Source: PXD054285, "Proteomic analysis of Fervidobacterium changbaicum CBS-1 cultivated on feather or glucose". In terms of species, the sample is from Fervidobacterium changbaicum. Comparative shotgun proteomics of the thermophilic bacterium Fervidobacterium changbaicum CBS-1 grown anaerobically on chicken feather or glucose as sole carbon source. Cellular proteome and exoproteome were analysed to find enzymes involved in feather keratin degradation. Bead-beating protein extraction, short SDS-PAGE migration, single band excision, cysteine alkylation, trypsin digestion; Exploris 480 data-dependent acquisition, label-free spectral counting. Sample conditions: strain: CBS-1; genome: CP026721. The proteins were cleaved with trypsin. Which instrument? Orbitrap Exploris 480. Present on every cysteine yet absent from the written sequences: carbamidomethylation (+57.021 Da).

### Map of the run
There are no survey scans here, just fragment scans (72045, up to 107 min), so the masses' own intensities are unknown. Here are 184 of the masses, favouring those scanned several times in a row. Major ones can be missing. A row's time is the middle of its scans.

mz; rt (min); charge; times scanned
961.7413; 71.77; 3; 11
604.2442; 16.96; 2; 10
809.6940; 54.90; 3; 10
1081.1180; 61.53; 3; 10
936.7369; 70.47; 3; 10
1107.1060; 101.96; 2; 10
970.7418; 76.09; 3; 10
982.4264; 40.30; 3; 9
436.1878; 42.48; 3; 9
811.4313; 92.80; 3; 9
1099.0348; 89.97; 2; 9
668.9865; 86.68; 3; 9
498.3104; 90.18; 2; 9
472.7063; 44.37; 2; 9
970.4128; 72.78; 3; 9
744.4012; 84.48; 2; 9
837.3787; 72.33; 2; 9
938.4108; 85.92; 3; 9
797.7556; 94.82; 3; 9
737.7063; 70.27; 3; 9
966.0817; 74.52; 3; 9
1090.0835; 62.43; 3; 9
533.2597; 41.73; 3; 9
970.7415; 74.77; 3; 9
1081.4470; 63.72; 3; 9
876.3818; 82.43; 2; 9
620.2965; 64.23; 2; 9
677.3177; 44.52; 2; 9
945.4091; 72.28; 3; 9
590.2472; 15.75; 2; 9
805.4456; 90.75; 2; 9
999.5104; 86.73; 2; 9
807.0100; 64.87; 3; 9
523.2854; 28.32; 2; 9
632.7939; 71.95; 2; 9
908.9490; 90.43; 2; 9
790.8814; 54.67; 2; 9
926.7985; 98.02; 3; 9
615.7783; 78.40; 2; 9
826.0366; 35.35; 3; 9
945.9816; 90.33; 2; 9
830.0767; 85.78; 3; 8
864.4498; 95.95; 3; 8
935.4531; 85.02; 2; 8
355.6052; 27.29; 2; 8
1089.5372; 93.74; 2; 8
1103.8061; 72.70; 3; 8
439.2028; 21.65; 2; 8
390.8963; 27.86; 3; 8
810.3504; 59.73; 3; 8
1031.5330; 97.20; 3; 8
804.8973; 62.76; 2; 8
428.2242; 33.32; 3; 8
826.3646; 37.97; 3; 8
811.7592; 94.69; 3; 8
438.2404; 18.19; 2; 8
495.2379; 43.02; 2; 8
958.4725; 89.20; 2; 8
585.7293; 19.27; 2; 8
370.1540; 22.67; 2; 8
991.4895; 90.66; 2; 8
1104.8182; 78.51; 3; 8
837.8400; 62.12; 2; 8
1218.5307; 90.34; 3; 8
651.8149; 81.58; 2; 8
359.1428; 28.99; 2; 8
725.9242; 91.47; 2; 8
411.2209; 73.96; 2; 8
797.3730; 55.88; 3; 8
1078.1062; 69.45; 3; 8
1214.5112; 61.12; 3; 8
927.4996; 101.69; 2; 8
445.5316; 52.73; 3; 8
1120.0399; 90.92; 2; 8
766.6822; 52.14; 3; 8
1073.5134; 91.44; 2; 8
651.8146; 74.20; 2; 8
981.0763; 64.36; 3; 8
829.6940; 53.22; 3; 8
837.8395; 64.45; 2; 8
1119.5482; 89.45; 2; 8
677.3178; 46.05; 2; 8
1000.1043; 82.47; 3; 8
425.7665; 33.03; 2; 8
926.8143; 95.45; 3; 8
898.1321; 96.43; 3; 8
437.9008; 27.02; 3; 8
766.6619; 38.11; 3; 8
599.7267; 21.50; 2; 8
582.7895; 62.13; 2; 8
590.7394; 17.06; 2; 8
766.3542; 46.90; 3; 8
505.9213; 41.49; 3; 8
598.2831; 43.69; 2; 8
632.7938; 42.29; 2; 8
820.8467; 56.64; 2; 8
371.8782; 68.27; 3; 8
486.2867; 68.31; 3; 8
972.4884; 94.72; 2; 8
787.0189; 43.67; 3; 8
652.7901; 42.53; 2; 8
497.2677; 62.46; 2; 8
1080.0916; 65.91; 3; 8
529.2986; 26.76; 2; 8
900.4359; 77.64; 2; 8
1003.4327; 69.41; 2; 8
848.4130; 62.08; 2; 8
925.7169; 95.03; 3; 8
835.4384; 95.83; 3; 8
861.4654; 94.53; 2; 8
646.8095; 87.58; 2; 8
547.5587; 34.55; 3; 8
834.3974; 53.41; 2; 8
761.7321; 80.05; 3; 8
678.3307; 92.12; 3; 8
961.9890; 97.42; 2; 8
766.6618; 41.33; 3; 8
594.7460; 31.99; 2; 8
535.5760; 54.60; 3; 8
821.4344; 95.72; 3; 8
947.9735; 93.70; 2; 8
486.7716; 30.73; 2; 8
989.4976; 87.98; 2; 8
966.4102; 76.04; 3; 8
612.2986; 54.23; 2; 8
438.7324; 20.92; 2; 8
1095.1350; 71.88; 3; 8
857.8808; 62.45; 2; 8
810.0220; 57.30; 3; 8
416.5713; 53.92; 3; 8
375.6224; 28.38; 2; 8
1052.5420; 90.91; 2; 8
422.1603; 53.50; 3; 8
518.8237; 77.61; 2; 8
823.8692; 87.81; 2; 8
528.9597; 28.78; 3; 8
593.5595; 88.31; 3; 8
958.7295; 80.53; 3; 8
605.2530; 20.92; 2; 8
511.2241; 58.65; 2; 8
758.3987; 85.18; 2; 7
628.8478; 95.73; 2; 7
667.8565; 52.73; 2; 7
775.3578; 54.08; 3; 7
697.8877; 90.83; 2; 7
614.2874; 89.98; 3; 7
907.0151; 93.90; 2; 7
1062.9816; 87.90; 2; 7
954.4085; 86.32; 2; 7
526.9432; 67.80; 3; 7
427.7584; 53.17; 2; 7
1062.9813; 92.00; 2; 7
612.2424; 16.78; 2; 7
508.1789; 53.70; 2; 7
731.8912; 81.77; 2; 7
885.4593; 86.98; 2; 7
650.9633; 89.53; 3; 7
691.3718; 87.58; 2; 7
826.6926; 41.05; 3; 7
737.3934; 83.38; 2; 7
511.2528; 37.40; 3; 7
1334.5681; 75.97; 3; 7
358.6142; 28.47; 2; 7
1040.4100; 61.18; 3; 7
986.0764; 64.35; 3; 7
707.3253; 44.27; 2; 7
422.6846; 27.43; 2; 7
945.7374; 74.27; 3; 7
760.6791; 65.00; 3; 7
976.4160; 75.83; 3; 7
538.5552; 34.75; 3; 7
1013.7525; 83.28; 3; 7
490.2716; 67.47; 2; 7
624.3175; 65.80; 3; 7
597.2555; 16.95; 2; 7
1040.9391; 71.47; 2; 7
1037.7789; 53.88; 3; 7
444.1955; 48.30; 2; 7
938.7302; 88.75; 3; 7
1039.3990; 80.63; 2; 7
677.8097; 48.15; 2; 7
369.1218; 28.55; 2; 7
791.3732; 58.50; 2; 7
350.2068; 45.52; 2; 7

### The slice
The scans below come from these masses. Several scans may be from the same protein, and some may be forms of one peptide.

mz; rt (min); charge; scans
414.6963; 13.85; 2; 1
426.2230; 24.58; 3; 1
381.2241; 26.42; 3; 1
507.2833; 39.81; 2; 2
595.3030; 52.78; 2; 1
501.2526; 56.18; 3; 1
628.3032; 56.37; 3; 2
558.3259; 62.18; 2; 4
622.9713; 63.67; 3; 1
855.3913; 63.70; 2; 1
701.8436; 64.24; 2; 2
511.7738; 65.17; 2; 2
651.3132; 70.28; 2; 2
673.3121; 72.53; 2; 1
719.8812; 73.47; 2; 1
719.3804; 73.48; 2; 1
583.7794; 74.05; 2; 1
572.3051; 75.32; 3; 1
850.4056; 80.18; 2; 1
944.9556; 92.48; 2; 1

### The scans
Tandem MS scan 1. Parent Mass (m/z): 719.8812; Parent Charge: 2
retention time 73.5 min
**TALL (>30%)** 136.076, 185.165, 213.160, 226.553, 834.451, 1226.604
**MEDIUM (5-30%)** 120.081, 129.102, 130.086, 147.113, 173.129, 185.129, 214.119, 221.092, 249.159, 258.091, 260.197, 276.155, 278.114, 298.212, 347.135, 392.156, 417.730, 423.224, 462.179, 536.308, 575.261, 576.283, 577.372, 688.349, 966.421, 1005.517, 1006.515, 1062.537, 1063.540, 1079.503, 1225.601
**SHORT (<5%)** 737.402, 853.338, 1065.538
Labelled peaks: 120.081 = immonium F, 129.102 = y1-H2O, 130.086 = y1-NH3, 136.076 = immonium Y, 147.113 = y1, 185.165 = a2, 213.160 = b2, 221.092 = YG internal, 258.091 = PC internal, 260.197 = y2, 278.114 = YGG internal, 392.156 = YGGN internal, 417.730 = y7++, 462.179 = PCGF internal, 575.261 = PCGFL internal, 577.372 = y5, 688.349 = PCGFLI internal, 737.402 = y6, 834.451 = y7, 1005.517 = y9, 1006.515 = y9 isotope, 1062.537 = y10, 1063.540 = y10 isotope, 1225.601 = y11, 1226.604 = y11 isotope
Call: VIYGGNPCGFLIK selected as M+1, probability 99%

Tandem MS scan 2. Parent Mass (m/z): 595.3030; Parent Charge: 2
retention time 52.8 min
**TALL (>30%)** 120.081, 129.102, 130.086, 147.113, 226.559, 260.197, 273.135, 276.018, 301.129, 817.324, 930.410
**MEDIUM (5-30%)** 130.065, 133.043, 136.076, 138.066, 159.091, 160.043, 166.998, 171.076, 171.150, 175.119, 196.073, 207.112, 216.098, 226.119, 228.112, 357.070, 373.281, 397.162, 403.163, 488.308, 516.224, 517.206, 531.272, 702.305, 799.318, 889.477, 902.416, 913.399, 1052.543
Labelled peaks: 129.102 = y1-H2O, 130.086 = y1-NH3, 136.076 = immonium Y, 147.113 = y1, 159.091 = immonium W, 216.098 = NT internal, 260.197 = y2, 273.135 = a2, 301.129 = b2, 373.281 = y3, 397.162 = b3-H2O, 403.163 = TWD internal, 488.308 = y4, 516.224 = b4, 517.206 = NTWD internal, 702.305 = b5, 799.318 = b6-H2O, 817.324 = b6, 889.477 = y7, 902.416 = a7, 930.410 = b7, 1052.543 = y8
Call: HYNTWDIIK, probability 99%

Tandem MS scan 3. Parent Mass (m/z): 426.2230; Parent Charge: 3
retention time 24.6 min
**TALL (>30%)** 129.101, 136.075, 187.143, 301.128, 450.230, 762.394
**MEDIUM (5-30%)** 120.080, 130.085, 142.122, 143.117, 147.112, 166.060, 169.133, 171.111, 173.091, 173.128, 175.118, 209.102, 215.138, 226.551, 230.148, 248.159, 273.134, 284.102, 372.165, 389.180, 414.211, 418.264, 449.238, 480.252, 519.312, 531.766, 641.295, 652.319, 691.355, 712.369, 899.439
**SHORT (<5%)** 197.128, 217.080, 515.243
Labelled peaks: 129.101 = y1-H2O, 130.085 = y1-NH3, 136.075 = immonium Y, 143.117 = GL-CO internal, 147.112 = y1, 171.111 = GL internal, 187.143 = a2, 197.128 = b2-H2O, 209.102 = HA internal, 215.138 = b2, 217.080 = DT internal, 230.148 = y2-H2O, 248.159 = y2, 273.134 = YH-CO internal, 301.128 = YH internal, 372.165 = YHA internal, 414.211 = IYH internal, 418.264 = y4, 450.230 = y9++, 519.312 = y5, 531.766 = y10++, 691.355 = y7, 762.394 = y8
Call: TIYHAGDTGLTK, probability 99%

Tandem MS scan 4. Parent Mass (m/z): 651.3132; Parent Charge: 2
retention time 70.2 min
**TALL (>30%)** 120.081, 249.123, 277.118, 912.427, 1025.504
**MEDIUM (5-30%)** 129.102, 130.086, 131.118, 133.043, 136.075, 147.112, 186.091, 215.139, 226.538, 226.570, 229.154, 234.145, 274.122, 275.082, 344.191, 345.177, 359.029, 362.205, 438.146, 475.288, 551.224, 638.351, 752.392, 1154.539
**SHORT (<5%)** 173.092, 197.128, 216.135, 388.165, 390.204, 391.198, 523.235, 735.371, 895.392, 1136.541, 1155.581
Labelled peaks: 120.081 = immonium F, 129.102 = y1-H2O, 130.086 = y1-NH3, 133.043 = immonium C(cam), 136.075 = immonium Y, 147.112 = y1, 216.135 = y2-H2O, 234.145 = y2, 249.123 = a2, 274.122 = LC internal, 275.082 = CN internal, 277.118 = b2, 344.191 = y3-H2O, 345.177 = y3-NH3, 362.205 = y3, 388.165 = LCN internal, 390.204 = b3, 391.198 = NYL internal, 438.146 = CNY internal, 475.288 = y4, 551.224 = LCNY internal, 638.351 = y5, 735.371 = y6-NH3, 752.392 = y6, 895.392 = y7-NH3, 912.427 = y7, 1025.504 = y8, 1136.541 = y9-H2O, 1154.539 = y9
Call: FELCNYLQSK, probability 99%

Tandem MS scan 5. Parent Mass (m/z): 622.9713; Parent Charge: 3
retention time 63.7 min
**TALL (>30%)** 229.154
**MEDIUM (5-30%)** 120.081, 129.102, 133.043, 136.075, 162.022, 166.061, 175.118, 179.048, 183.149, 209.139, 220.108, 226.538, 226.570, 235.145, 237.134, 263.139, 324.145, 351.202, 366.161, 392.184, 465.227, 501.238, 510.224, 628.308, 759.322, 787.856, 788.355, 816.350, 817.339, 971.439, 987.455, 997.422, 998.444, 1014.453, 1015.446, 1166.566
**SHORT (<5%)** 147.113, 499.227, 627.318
Labelled peaks: 120.081 = immonium F, 129.102 = y1-H2O, 136.075 = immonium Y, 147.113 = y1, 209.139 = a2, 237.134 = b2, 351.202 = y3, 465.227 = b4, 627.318 = y5, 1166.566 = y10
Call: VHPMHVGGVYYFEFGK, probability 90%

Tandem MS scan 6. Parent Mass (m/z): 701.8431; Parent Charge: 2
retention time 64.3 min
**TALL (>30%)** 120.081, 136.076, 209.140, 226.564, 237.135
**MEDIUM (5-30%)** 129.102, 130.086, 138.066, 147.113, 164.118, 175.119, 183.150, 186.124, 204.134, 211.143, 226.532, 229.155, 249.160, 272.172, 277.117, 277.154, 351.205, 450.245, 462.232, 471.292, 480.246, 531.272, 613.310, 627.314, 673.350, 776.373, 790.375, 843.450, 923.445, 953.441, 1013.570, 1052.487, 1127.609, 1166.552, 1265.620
Compared with scan 5, this peptide measures about 464.22 Da lighter. Recurring here: that scan's y1, y3, y5 and y10.
Labelled peaks: 120.081 = immonium F, 129.102 = y1-H2O, 130.086 = y1-NH3, 136.076 = immonium Y, 147.113 = y1, 186.124 = y2-H2O, 204.134 = y2, 209.140 = a2, 237.135 = b2, 277.117 = FE internal, 351.205 = y3, 450.245 = b5, 462.232 = y4-H2O, 480.246 = y4, 613.310 = b6, 627.314 = y5, 776.373 = b7, 790.375 = y6, 923.445 = b8, 953.441 = y7, 1052.487 = b9, 1166.552 = y10, 1265.620 = y11
Call: HVGGVYYFEFGK, probability 99%

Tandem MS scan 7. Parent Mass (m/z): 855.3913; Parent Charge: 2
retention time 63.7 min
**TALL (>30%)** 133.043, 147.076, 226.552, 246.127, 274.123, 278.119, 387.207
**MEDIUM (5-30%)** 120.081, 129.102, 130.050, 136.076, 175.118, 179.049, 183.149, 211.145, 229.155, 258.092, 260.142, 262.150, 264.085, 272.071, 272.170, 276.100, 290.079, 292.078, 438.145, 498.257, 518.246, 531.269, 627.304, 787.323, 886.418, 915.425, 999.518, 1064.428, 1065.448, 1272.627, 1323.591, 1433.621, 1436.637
Labelled peaks: 130.050 = y1-NH3, 133.043 = a1, 147.076 = y1, 246.127 = a2, 260.142 = MK internal, 264.085 = CM-CO internal, 272.071 = EC-H2O internal, 274.123 = b2, 278.119 = y2, 290.079 = EC internal, 292.078 = CM internal, 387.207 = b3, 438.145 = y3, 498.257 = PGETI internal, 518.246 = b4, 1064.428 = y9, 1272.627 = b11, 1323.591 = y11, 1436.637 = y12
Call: CIIMKPGETIECMQ, probability 99%

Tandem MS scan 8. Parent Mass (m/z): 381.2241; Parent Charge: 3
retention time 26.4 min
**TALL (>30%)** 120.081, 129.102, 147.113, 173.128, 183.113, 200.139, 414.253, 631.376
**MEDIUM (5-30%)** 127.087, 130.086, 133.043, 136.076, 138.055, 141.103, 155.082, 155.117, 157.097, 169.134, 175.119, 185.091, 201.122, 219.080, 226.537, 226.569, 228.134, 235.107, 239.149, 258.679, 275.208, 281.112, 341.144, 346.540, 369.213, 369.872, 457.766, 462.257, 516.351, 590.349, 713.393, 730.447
Labelled peaks: 129.102 = y1-H2O, 130.086 = y1-NH3, 147.113 = y1, 200.139 = a2, 228.134 = b2, 258.679 = y4++, 275.208 = y2, 414.253 = y7++, 457.766 = y8++, 516.351 = y4, 631.376 = y5, 730.447 = y6
Call: NISPVDIQKK, probability 99%

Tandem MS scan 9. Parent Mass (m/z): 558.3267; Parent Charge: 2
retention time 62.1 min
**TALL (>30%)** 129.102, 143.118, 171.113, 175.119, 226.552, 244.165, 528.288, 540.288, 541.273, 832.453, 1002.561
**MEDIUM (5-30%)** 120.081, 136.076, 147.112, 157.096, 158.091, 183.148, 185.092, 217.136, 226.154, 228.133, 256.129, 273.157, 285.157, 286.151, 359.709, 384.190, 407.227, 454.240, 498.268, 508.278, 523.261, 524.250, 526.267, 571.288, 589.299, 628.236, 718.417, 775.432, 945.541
Labelled peaks: 129.102 = y1-H2O, 136.076 = immonium Y, 143.118 = a2, 147.112 = y1, 171.113 = b2, 226.154 = y2-H2O, 228.133 = GIG internal, 244.165 = y2, 285.157 = GIGG internal, 359.709 = y6++, 407.227 = y3, 508.278 = y4, 718.417 = y6, 775.432 = y7, 832.453 = y8, 945.541 = y9, 1002.561 = y10
Call: LGIGGPITYPK, probability 95% or IGIGGPITYPK, probability 5%

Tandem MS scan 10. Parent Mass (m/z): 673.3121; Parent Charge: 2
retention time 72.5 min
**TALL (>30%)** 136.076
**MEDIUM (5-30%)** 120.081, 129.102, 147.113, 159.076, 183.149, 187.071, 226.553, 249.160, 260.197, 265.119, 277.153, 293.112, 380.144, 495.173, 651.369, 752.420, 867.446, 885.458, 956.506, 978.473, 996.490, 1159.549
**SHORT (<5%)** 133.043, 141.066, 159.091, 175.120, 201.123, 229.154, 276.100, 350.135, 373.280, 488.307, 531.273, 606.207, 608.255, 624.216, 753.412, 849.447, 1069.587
Labelled peaks: 129.102 = y1-H2O, 136.076 = immonium Y, 147.113 = y1, 159.076 = a2, 187.071 = b2, 260.197 = y2, 265.119 = TY internal, 293.112 = YE internal, 350.135 = b3, 373.280 = y3, 380.144 = DTY internal, 488.307 = y4, 495.173 = DTYD internal, 651.369 = y5, 752.420 = y6, 867.446 = y7, 978.473 = y8-H2O, 996.490 = y8, 1159.549 = y9
Call: DAYEDTYDILK, probability 99%

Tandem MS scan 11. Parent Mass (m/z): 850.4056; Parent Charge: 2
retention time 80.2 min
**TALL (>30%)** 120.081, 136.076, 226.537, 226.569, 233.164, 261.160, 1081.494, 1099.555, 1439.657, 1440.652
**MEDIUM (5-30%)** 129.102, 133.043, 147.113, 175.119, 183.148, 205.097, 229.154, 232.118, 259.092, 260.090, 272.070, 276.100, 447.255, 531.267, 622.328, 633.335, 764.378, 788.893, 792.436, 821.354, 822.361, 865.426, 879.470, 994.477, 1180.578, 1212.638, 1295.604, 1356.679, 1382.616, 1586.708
Labelled peaks: 120.081 = immonium F, 129.102 = y1-H2O, 147.113 = y1, 205.097 = FG internal, 229.154 = y2-NH3, 233.164 = a2, 260.090 = GSD internal, 261.160 = b2, 447.255 = y4, 633.335 = y5, 764.378 = y6, 865.426 = y7, 994.477 = y8, 1081.494 = y9, 1180.578 = y10, 1295.604 = y11, 1382.616 = y12, 1439.657 = y13, 1440.652 = y13 isotope, 1586.708 = y14
Call: IFGSDVSETMWSNVK, probability 99%

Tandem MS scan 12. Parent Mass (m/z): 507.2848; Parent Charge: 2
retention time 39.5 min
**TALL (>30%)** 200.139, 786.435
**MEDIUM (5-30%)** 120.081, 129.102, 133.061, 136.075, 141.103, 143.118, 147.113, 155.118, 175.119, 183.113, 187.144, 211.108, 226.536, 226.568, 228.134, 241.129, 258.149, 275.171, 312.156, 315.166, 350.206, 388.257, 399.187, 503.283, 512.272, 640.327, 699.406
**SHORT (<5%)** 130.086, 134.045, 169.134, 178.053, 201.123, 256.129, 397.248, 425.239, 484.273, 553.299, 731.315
Labelled peaks: 129.102 = y1-H2O, 130.086 = y1-NH3, 147.113 = y1, 183.113 = LS-H2O internal, 200.139 = a2, 201.123 = LS internal, 211.108 = b2-NH3, 228.134 = b2, 275.171 = y2, 315.166 = b3, 350.206 = y6++, 425.239 = PVEV internal, 503.283 = y4, 553.299 = PVEVQ internal, 640.327 = b6, 699.406 = y6, 786.435 = y7
Call: NLSPVEVQK, probability 60% or NISPVDIQK, probability 25%

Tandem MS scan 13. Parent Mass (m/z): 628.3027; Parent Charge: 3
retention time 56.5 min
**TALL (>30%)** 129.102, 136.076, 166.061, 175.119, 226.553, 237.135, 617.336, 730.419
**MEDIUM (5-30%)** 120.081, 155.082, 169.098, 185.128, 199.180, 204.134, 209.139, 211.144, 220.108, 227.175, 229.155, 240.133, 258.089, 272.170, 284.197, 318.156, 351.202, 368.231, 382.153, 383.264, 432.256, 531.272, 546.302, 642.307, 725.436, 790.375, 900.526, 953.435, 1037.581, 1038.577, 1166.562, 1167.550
Against scan 5, the neutral mass is about 15.99 Da heavier. The peaks in common include that scan's b2, y3 and y10.
Labelled peaks: 120.081 = immonium F, 129.102 = y1-H2O, 136.076 = immonium Y, 204.134 = y2, 209.139 = a2, 237.135 = b2, 351.202 = y3, 382.153 = HPM(ox) internal, 790.375 = y6, 953.435 = y7, 1166.562 = y10
Call: VHPM(ox)HVGGVYYFEFGK, probability 90%
Probably co-isolated: ILMKPAAPGTGIIANGTVR, 3+, precursor 627.36. Ions: 175.119 = y1, 227.175 = b2, 432.256 = y4, 546.302 = y5, 617.336 = y6, 725.436 = b7, 730.419 = y7, 900.526 = y9, 1037.581 = b11

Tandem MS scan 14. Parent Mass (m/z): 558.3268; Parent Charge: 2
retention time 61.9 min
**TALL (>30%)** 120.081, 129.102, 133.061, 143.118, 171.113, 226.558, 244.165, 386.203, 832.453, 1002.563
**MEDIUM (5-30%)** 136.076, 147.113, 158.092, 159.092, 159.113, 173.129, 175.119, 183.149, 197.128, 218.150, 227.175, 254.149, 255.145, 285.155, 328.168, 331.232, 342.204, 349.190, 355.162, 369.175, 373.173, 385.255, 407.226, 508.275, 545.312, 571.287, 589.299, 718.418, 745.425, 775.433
Same precursor as scan 9 and at about the same time. Shared peaks include that scan's y1, y2, y3, y4, y6, y7, y8 and y10.
Labelled peaks: 129.102 = y1-H2O, 136.076 = immonium Y, 143.118 = a2, 147.113 = y1, 171.113 = b2, 244.165 = y2, 285.155 = GIGG internal, 407.226 = y3, 508.275 = y4, 718.418 = y6, 775.433 = y7, 832.453 = y8, 1002.563 = y10
Call: LGIGGPITYPK, probability 95% or IGIGGPITYPK, probability 5%

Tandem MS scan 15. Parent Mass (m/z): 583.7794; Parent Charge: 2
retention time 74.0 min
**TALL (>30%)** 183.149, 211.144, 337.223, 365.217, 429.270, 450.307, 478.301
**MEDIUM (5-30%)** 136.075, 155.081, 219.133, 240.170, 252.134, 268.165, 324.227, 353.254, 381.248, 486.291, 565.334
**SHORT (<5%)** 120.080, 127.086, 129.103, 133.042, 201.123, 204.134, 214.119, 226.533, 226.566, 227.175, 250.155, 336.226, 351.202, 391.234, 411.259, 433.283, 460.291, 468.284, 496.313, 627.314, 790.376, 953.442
Relative to scan 6, this peptide measures about 236.13 Da lighter. Recurring here: that scan's y2, y3, y5, y6 and y7. Shifted by that mass: that scan's b5 to 214.119 (b3 here).
Labelled peaks: 120.080 = immonium F, 129.103 = y1-H2O, 136.075 = immonium Y, 204.134 = y2, 214.119 = b3, 351.202 = y3, 627.314 = y5, 790.376 = y6, 953.442 = y7
Call: GGVYYFEFGK, probability 80%

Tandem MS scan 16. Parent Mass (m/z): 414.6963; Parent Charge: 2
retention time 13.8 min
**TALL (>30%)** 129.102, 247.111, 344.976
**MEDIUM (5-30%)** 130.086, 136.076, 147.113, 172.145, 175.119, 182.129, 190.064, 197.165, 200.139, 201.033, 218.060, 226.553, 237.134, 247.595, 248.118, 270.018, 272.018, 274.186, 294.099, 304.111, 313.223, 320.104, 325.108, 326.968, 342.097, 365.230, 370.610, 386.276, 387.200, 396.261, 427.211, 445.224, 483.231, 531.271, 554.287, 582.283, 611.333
Labelled peaks: 190.064 = a2, 218.060 = b2, 247.111 = y2, 365.230 = KVH internal, 427.211 = b4-H2O, 445.224 = b4, 554.287 = a5, 582.283 = b5, 611.333 = y5
Call: GCKVHPM, probability 90%

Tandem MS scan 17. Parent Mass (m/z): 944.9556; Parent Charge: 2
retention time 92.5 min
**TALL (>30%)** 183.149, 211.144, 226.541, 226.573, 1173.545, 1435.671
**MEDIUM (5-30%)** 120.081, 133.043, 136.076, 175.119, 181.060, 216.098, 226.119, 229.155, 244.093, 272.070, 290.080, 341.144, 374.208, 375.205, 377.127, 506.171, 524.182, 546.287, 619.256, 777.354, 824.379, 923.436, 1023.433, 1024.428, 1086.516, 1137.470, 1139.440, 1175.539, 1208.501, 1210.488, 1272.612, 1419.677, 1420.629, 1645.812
Labelled peaks: 136.076 = immonium Y, 175.119 = y1, 216.098 = a2, 244.093 = b2, 341.144 = b3, 374.208 = PIY internal, 546.287 = y4, 824.379 = y6, 923.436 = y7, 1086.516 = y8, 1173.545 = y9, 1272.612 = y10, 1435.671 = y11, 1645.812 = y13
Call: NEPIYVSYVYDELER, probability 99%

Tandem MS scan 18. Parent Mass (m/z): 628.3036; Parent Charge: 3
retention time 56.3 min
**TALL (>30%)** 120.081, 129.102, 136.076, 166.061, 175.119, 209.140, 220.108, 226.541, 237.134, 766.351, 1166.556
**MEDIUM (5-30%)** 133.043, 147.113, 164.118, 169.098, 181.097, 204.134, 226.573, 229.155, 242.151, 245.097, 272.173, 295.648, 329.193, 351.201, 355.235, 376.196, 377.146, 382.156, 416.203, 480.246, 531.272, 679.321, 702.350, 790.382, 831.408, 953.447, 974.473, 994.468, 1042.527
The same precursor as scan 13 and at about the same time. Recurring here: that scan's b2, y2, y3, y6, y7 and y10.
Labelled peaks: 120.081 = immonium F, 129.102 = y1-H2O, 136.076 = immonium Y, 147.113 = y1, 204.134 = y2, 209.140 = a2, 237.134 = b2, 245.097 = PM(ox) internal, 351.201 = y3, 382.156 = HPM(ox) internal, 416.203 = b8++, 480.246 = y4, 766.351 = y13-H2O++, 790.382 = y6, 831.408 = b8, 953.447 = y7, 1166.556 = y10
Call: VHPM(ox)HVGGVYYFEFGK, probability 99%

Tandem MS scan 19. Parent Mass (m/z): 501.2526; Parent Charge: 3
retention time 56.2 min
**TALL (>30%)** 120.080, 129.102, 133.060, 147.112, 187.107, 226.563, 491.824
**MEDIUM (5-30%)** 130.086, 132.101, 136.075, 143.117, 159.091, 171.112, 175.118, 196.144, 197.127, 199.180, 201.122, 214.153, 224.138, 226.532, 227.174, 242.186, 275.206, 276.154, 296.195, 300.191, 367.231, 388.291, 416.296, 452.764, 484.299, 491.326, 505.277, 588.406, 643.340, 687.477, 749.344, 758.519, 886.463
Labelled peaks: 120.080 = immonium F, 129.102 = y1-H2O, 130.086 = y1-NH3, 143.117 = a2, 147.112 = y1, 159.091 = immonium W, 171.112 = b2, 201.122 = y2-NH3, 242.186 = a3, 505.277 = y4, 749.344 = y6
Call: GIVHAFGADETWAK, probability 90%

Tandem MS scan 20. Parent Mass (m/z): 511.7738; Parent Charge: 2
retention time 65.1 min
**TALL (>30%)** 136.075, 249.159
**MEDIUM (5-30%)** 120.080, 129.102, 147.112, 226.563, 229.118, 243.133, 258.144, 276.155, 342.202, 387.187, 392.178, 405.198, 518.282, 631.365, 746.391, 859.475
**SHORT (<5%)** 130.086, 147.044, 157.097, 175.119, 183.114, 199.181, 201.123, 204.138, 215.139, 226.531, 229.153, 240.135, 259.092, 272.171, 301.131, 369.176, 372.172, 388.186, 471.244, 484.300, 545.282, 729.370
Labelled peaks: 129.102 = y1-H2O, 130.086 = y1-NH3, 136.075 = immonium Y, 147.112 = y1, 201.123 = LD-CO internal, 215.139 = LE-CO internal, 229.118 = LD internal, 243.133 = LE internal, 249.159 = a2, 258.144 = y2-H2O, 259.092 = EE internal, 276.155 = y2, 342.202 = LDI internal, 387.187 = y3-H2O, 392.178 = b3, 405.198 = y3, 471.244 = DILE internal, 518.282 = y4, 631.365 = y5, 746.391 = y6, 859.475 = y7
Call: YLDILEEK, probability 99%

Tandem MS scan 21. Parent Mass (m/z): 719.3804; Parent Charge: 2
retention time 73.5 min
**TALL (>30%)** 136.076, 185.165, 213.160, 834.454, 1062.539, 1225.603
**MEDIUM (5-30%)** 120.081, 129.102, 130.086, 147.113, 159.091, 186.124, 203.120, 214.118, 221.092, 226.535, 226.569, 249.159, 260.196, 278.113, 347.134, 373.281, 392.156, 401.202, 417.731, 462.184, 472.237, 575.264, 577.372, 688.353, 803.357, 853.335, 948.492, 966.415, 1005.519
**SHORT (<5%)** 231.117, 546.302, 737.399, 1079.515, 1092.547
Labelled peaks: 120.081 = immonium F, 129.102 = y1-H2O, 130.086 = y1-NH3, 136.076 = immonium Y, 147.113 = y1, 185.165 = a2, 213.160 = b2, 221.092 = YG internal, 260.196 = y2, 278.113 = YGG internal, 373.281 = y3, 392.156 = YGGN internal, 417.731 = y7++, 462.184 = PCGF internal, 575.264 = PCGFL internal, 577.372 = y5, 688.353 = PCGFLI internal, 737.399 = y6, 834.454 = y7, 948.492 = y8, 1005.519 = y9, 1062.539 = y10, 1225.603 = y11
Call: VIYGGNPCGFLIK, probability 99%

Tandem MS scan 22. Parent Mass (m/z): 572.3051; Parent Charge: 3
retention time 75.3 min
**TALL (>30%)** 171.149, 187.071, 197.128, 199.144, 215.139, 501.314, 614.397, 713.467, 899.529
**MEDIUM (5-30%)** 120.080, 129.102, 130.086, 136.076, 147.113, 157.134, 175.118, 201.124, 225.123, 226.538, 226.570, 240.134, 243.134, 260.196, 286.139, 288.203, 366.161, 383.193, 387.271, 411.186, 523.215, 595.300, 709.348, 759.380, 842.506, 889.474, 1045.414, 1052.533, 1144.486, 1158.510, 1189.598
Compared with scan 2, the neutral mass is about 525.30 Da heavier. Recurring here: scan 2's y1, y2, y7 and y8.
Labelled peaks: 129.102 = y1-H2O, 130.086 = y1-NH3, 136.076 = immonium Y, 147.113 = y1, 171.149 = a2, 199.144 = b2, 260.196 = y2, 366.161 = PMH internal, 595.300 = y9++, 709.348 = y11++, 889.474 = y7, 1052.533 = y8, 1189.598 = y9
Call: VVVPMHYNTWDIIK, probability 99%
Probably co-isolated: ELGEVLNVIR, 2+, precursor 571.33. Ions: 175.118 = y1, 243.134 = b2, 288.203 = y2, 387.271 = y3, 501.314 = y4, 614.397 = y5, 713.467 = y6, 842.506 = y7, 899.529 = y8

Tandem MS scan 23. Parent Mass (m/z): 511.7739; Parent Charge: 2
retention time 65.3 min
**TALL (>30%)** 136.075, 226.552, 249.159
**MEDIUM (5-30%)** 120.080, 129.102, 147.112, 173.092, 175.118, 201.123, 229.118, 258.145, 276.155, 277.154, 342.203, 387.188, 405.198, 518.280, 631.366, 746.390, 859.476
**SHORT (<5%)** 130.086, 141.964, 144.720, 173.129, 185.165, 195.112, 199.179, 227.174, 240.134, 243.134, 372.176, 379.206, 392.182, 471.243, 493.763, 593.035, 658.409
The same precursor as scan 20 and at about the same time. Shared peaks include that scan's b3, y1, y2, y3, y4, y5, y6 and y7.
Labelled peaks: 129.102 = y1-H2O, 130.086 = y1-NH3, 136.075 = immonium Y, 147.112 = y1, 199.179 = IL-CO internal, 201.123 = LD-CO internal, 227.174 = IL internal, 229.118 = LD internal, 243.134 = LE internal, 249.159 = a2, 258.145 = y2-H2O, 276.155 = y2, 277.154 = b2, 342.203 = LDI internal, 372.176 = LEE internal, 387.188 = y3-H2O, 392.182 = b3, 405.198 = y3, 471.243 = DILE internal, 518.280 = y4, 631.366 = y5, 746.390 = y6, 859.476 = y7
Call: YLDILEEK, probability 99%

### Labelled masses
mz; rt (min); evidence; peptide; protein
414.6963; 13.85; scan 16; GCKVHPM; UPF0173 metal-dependent hydrolase CBS1_01450 (A0ABX5QQ28)
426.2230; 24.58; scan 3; TIYHAGDTGLTK; UPF0173 metal-dependent hydrolase CBS1_01450 (A0ABX5QQ28)
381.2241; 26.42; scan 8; NISPVDIQKK; TatD family deoxyribonuclease (A0ABX5QQJ1)
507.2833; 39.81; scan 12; NLSPVEVQK (uncertain); -
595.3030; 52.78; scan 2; HYNTWDIIK; UPF0173 metal-dependent hydrolase CBS1_01450 (A0ABX5QQ28)
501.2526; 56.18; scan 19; GIVHAFGADETWAK; TatD family deoxyribonuclease (A0ABX5QQJ1)
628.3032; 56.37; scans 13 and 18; VHPM(ox)HVGGVYYFEFGK; UPF0173 metal-dependent hydrolase CBS1_01450 (A0ABX5QQ28)
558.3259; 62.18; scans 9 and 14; LGIGGPITYPK; TatD family deoxyribonuclease (A0ABX5QQJ1)
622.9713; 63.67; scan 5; VHPMHVGGVYYFEFGK; UPF0173 metal-dependent hydrolase CBS1_01450 (A0ABX5QQ28)
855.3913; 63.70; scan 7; CIIMKPGETIECMQ; UPF0173 metal-dependent hydrolase CBS1_01450 (A0ABX5QQ28)
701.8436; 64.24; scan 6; HVGGVYYFEFGK; UPF0173 metal-dependent hydrolase CBS1_01450 (A0ABX5QQ28)
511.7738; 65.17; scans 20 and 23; YLDILEEK; TatD family deoxyribonuclease (A0ABX5QQJ1)
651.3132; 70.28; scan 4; FELCNYLQSK; UPF0173 metal-dependent hydrolase CBS1_01450 (A0ABX5QQ28)
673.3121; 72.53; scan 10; DAYEDTYDILK; TatD family deoxyribonuclease (A0ABX5QQJ1)
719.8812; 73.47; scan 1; VIYGGNPCGFLIK selected as M+1; UPF0173 metal-dependent hydrolase CBS1_01450 (A0ABX5QQ28)
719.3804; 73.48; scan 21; VIYGGNPCGFLIK; UPF0173 metal-dependent hydrolase CBS1_01450 (A0ABX5QQ28)
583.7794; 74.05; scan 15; GGVYYFEFGK (uncertain); UPF0173 metal-dependent hydrolase CBS1_01450 (A0ABX5QQ28), if the peptide is right
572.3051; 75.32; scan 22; VVVPMHYNTWDIIK; UPF0173 metal-dependent hydrolase CBS1_01450 (A0ABX5QQ28)
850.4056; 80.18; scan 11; IFGSDVSETMWSNVK; TatD family deoxyribonuclease (A0ABX5QQJ1)
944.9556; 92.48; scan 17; NEPIYVSYVYDELER; TatD family deoxyribonuclease (A0ABX5QQJ1)

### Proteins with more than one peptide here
- Scans 1, 2, 3, 4, 5, 6, 7, 13, 16, 18, 21 and 22: 9 peptides of UPF0173 metal-dependent hydrolase CBS1_01450 (CBS1_01450, A0ABX5QQ28). These scans cover residues 74-102, 120-132, 137-148, 185-198 and 215-228 of its 228 residues. Scan 15 may belong here too.
- Scans 8, 9, 10, 11, 14, 17, 19, 20 and 23: 7 peptides of TatD family deoxyribonuclease (CBS1_02490, A0ABX5QQJ1). These scans cover residues 80-87, 107-116, 138-148, 157-170, 179-189 and 224-253 of its 278 residues.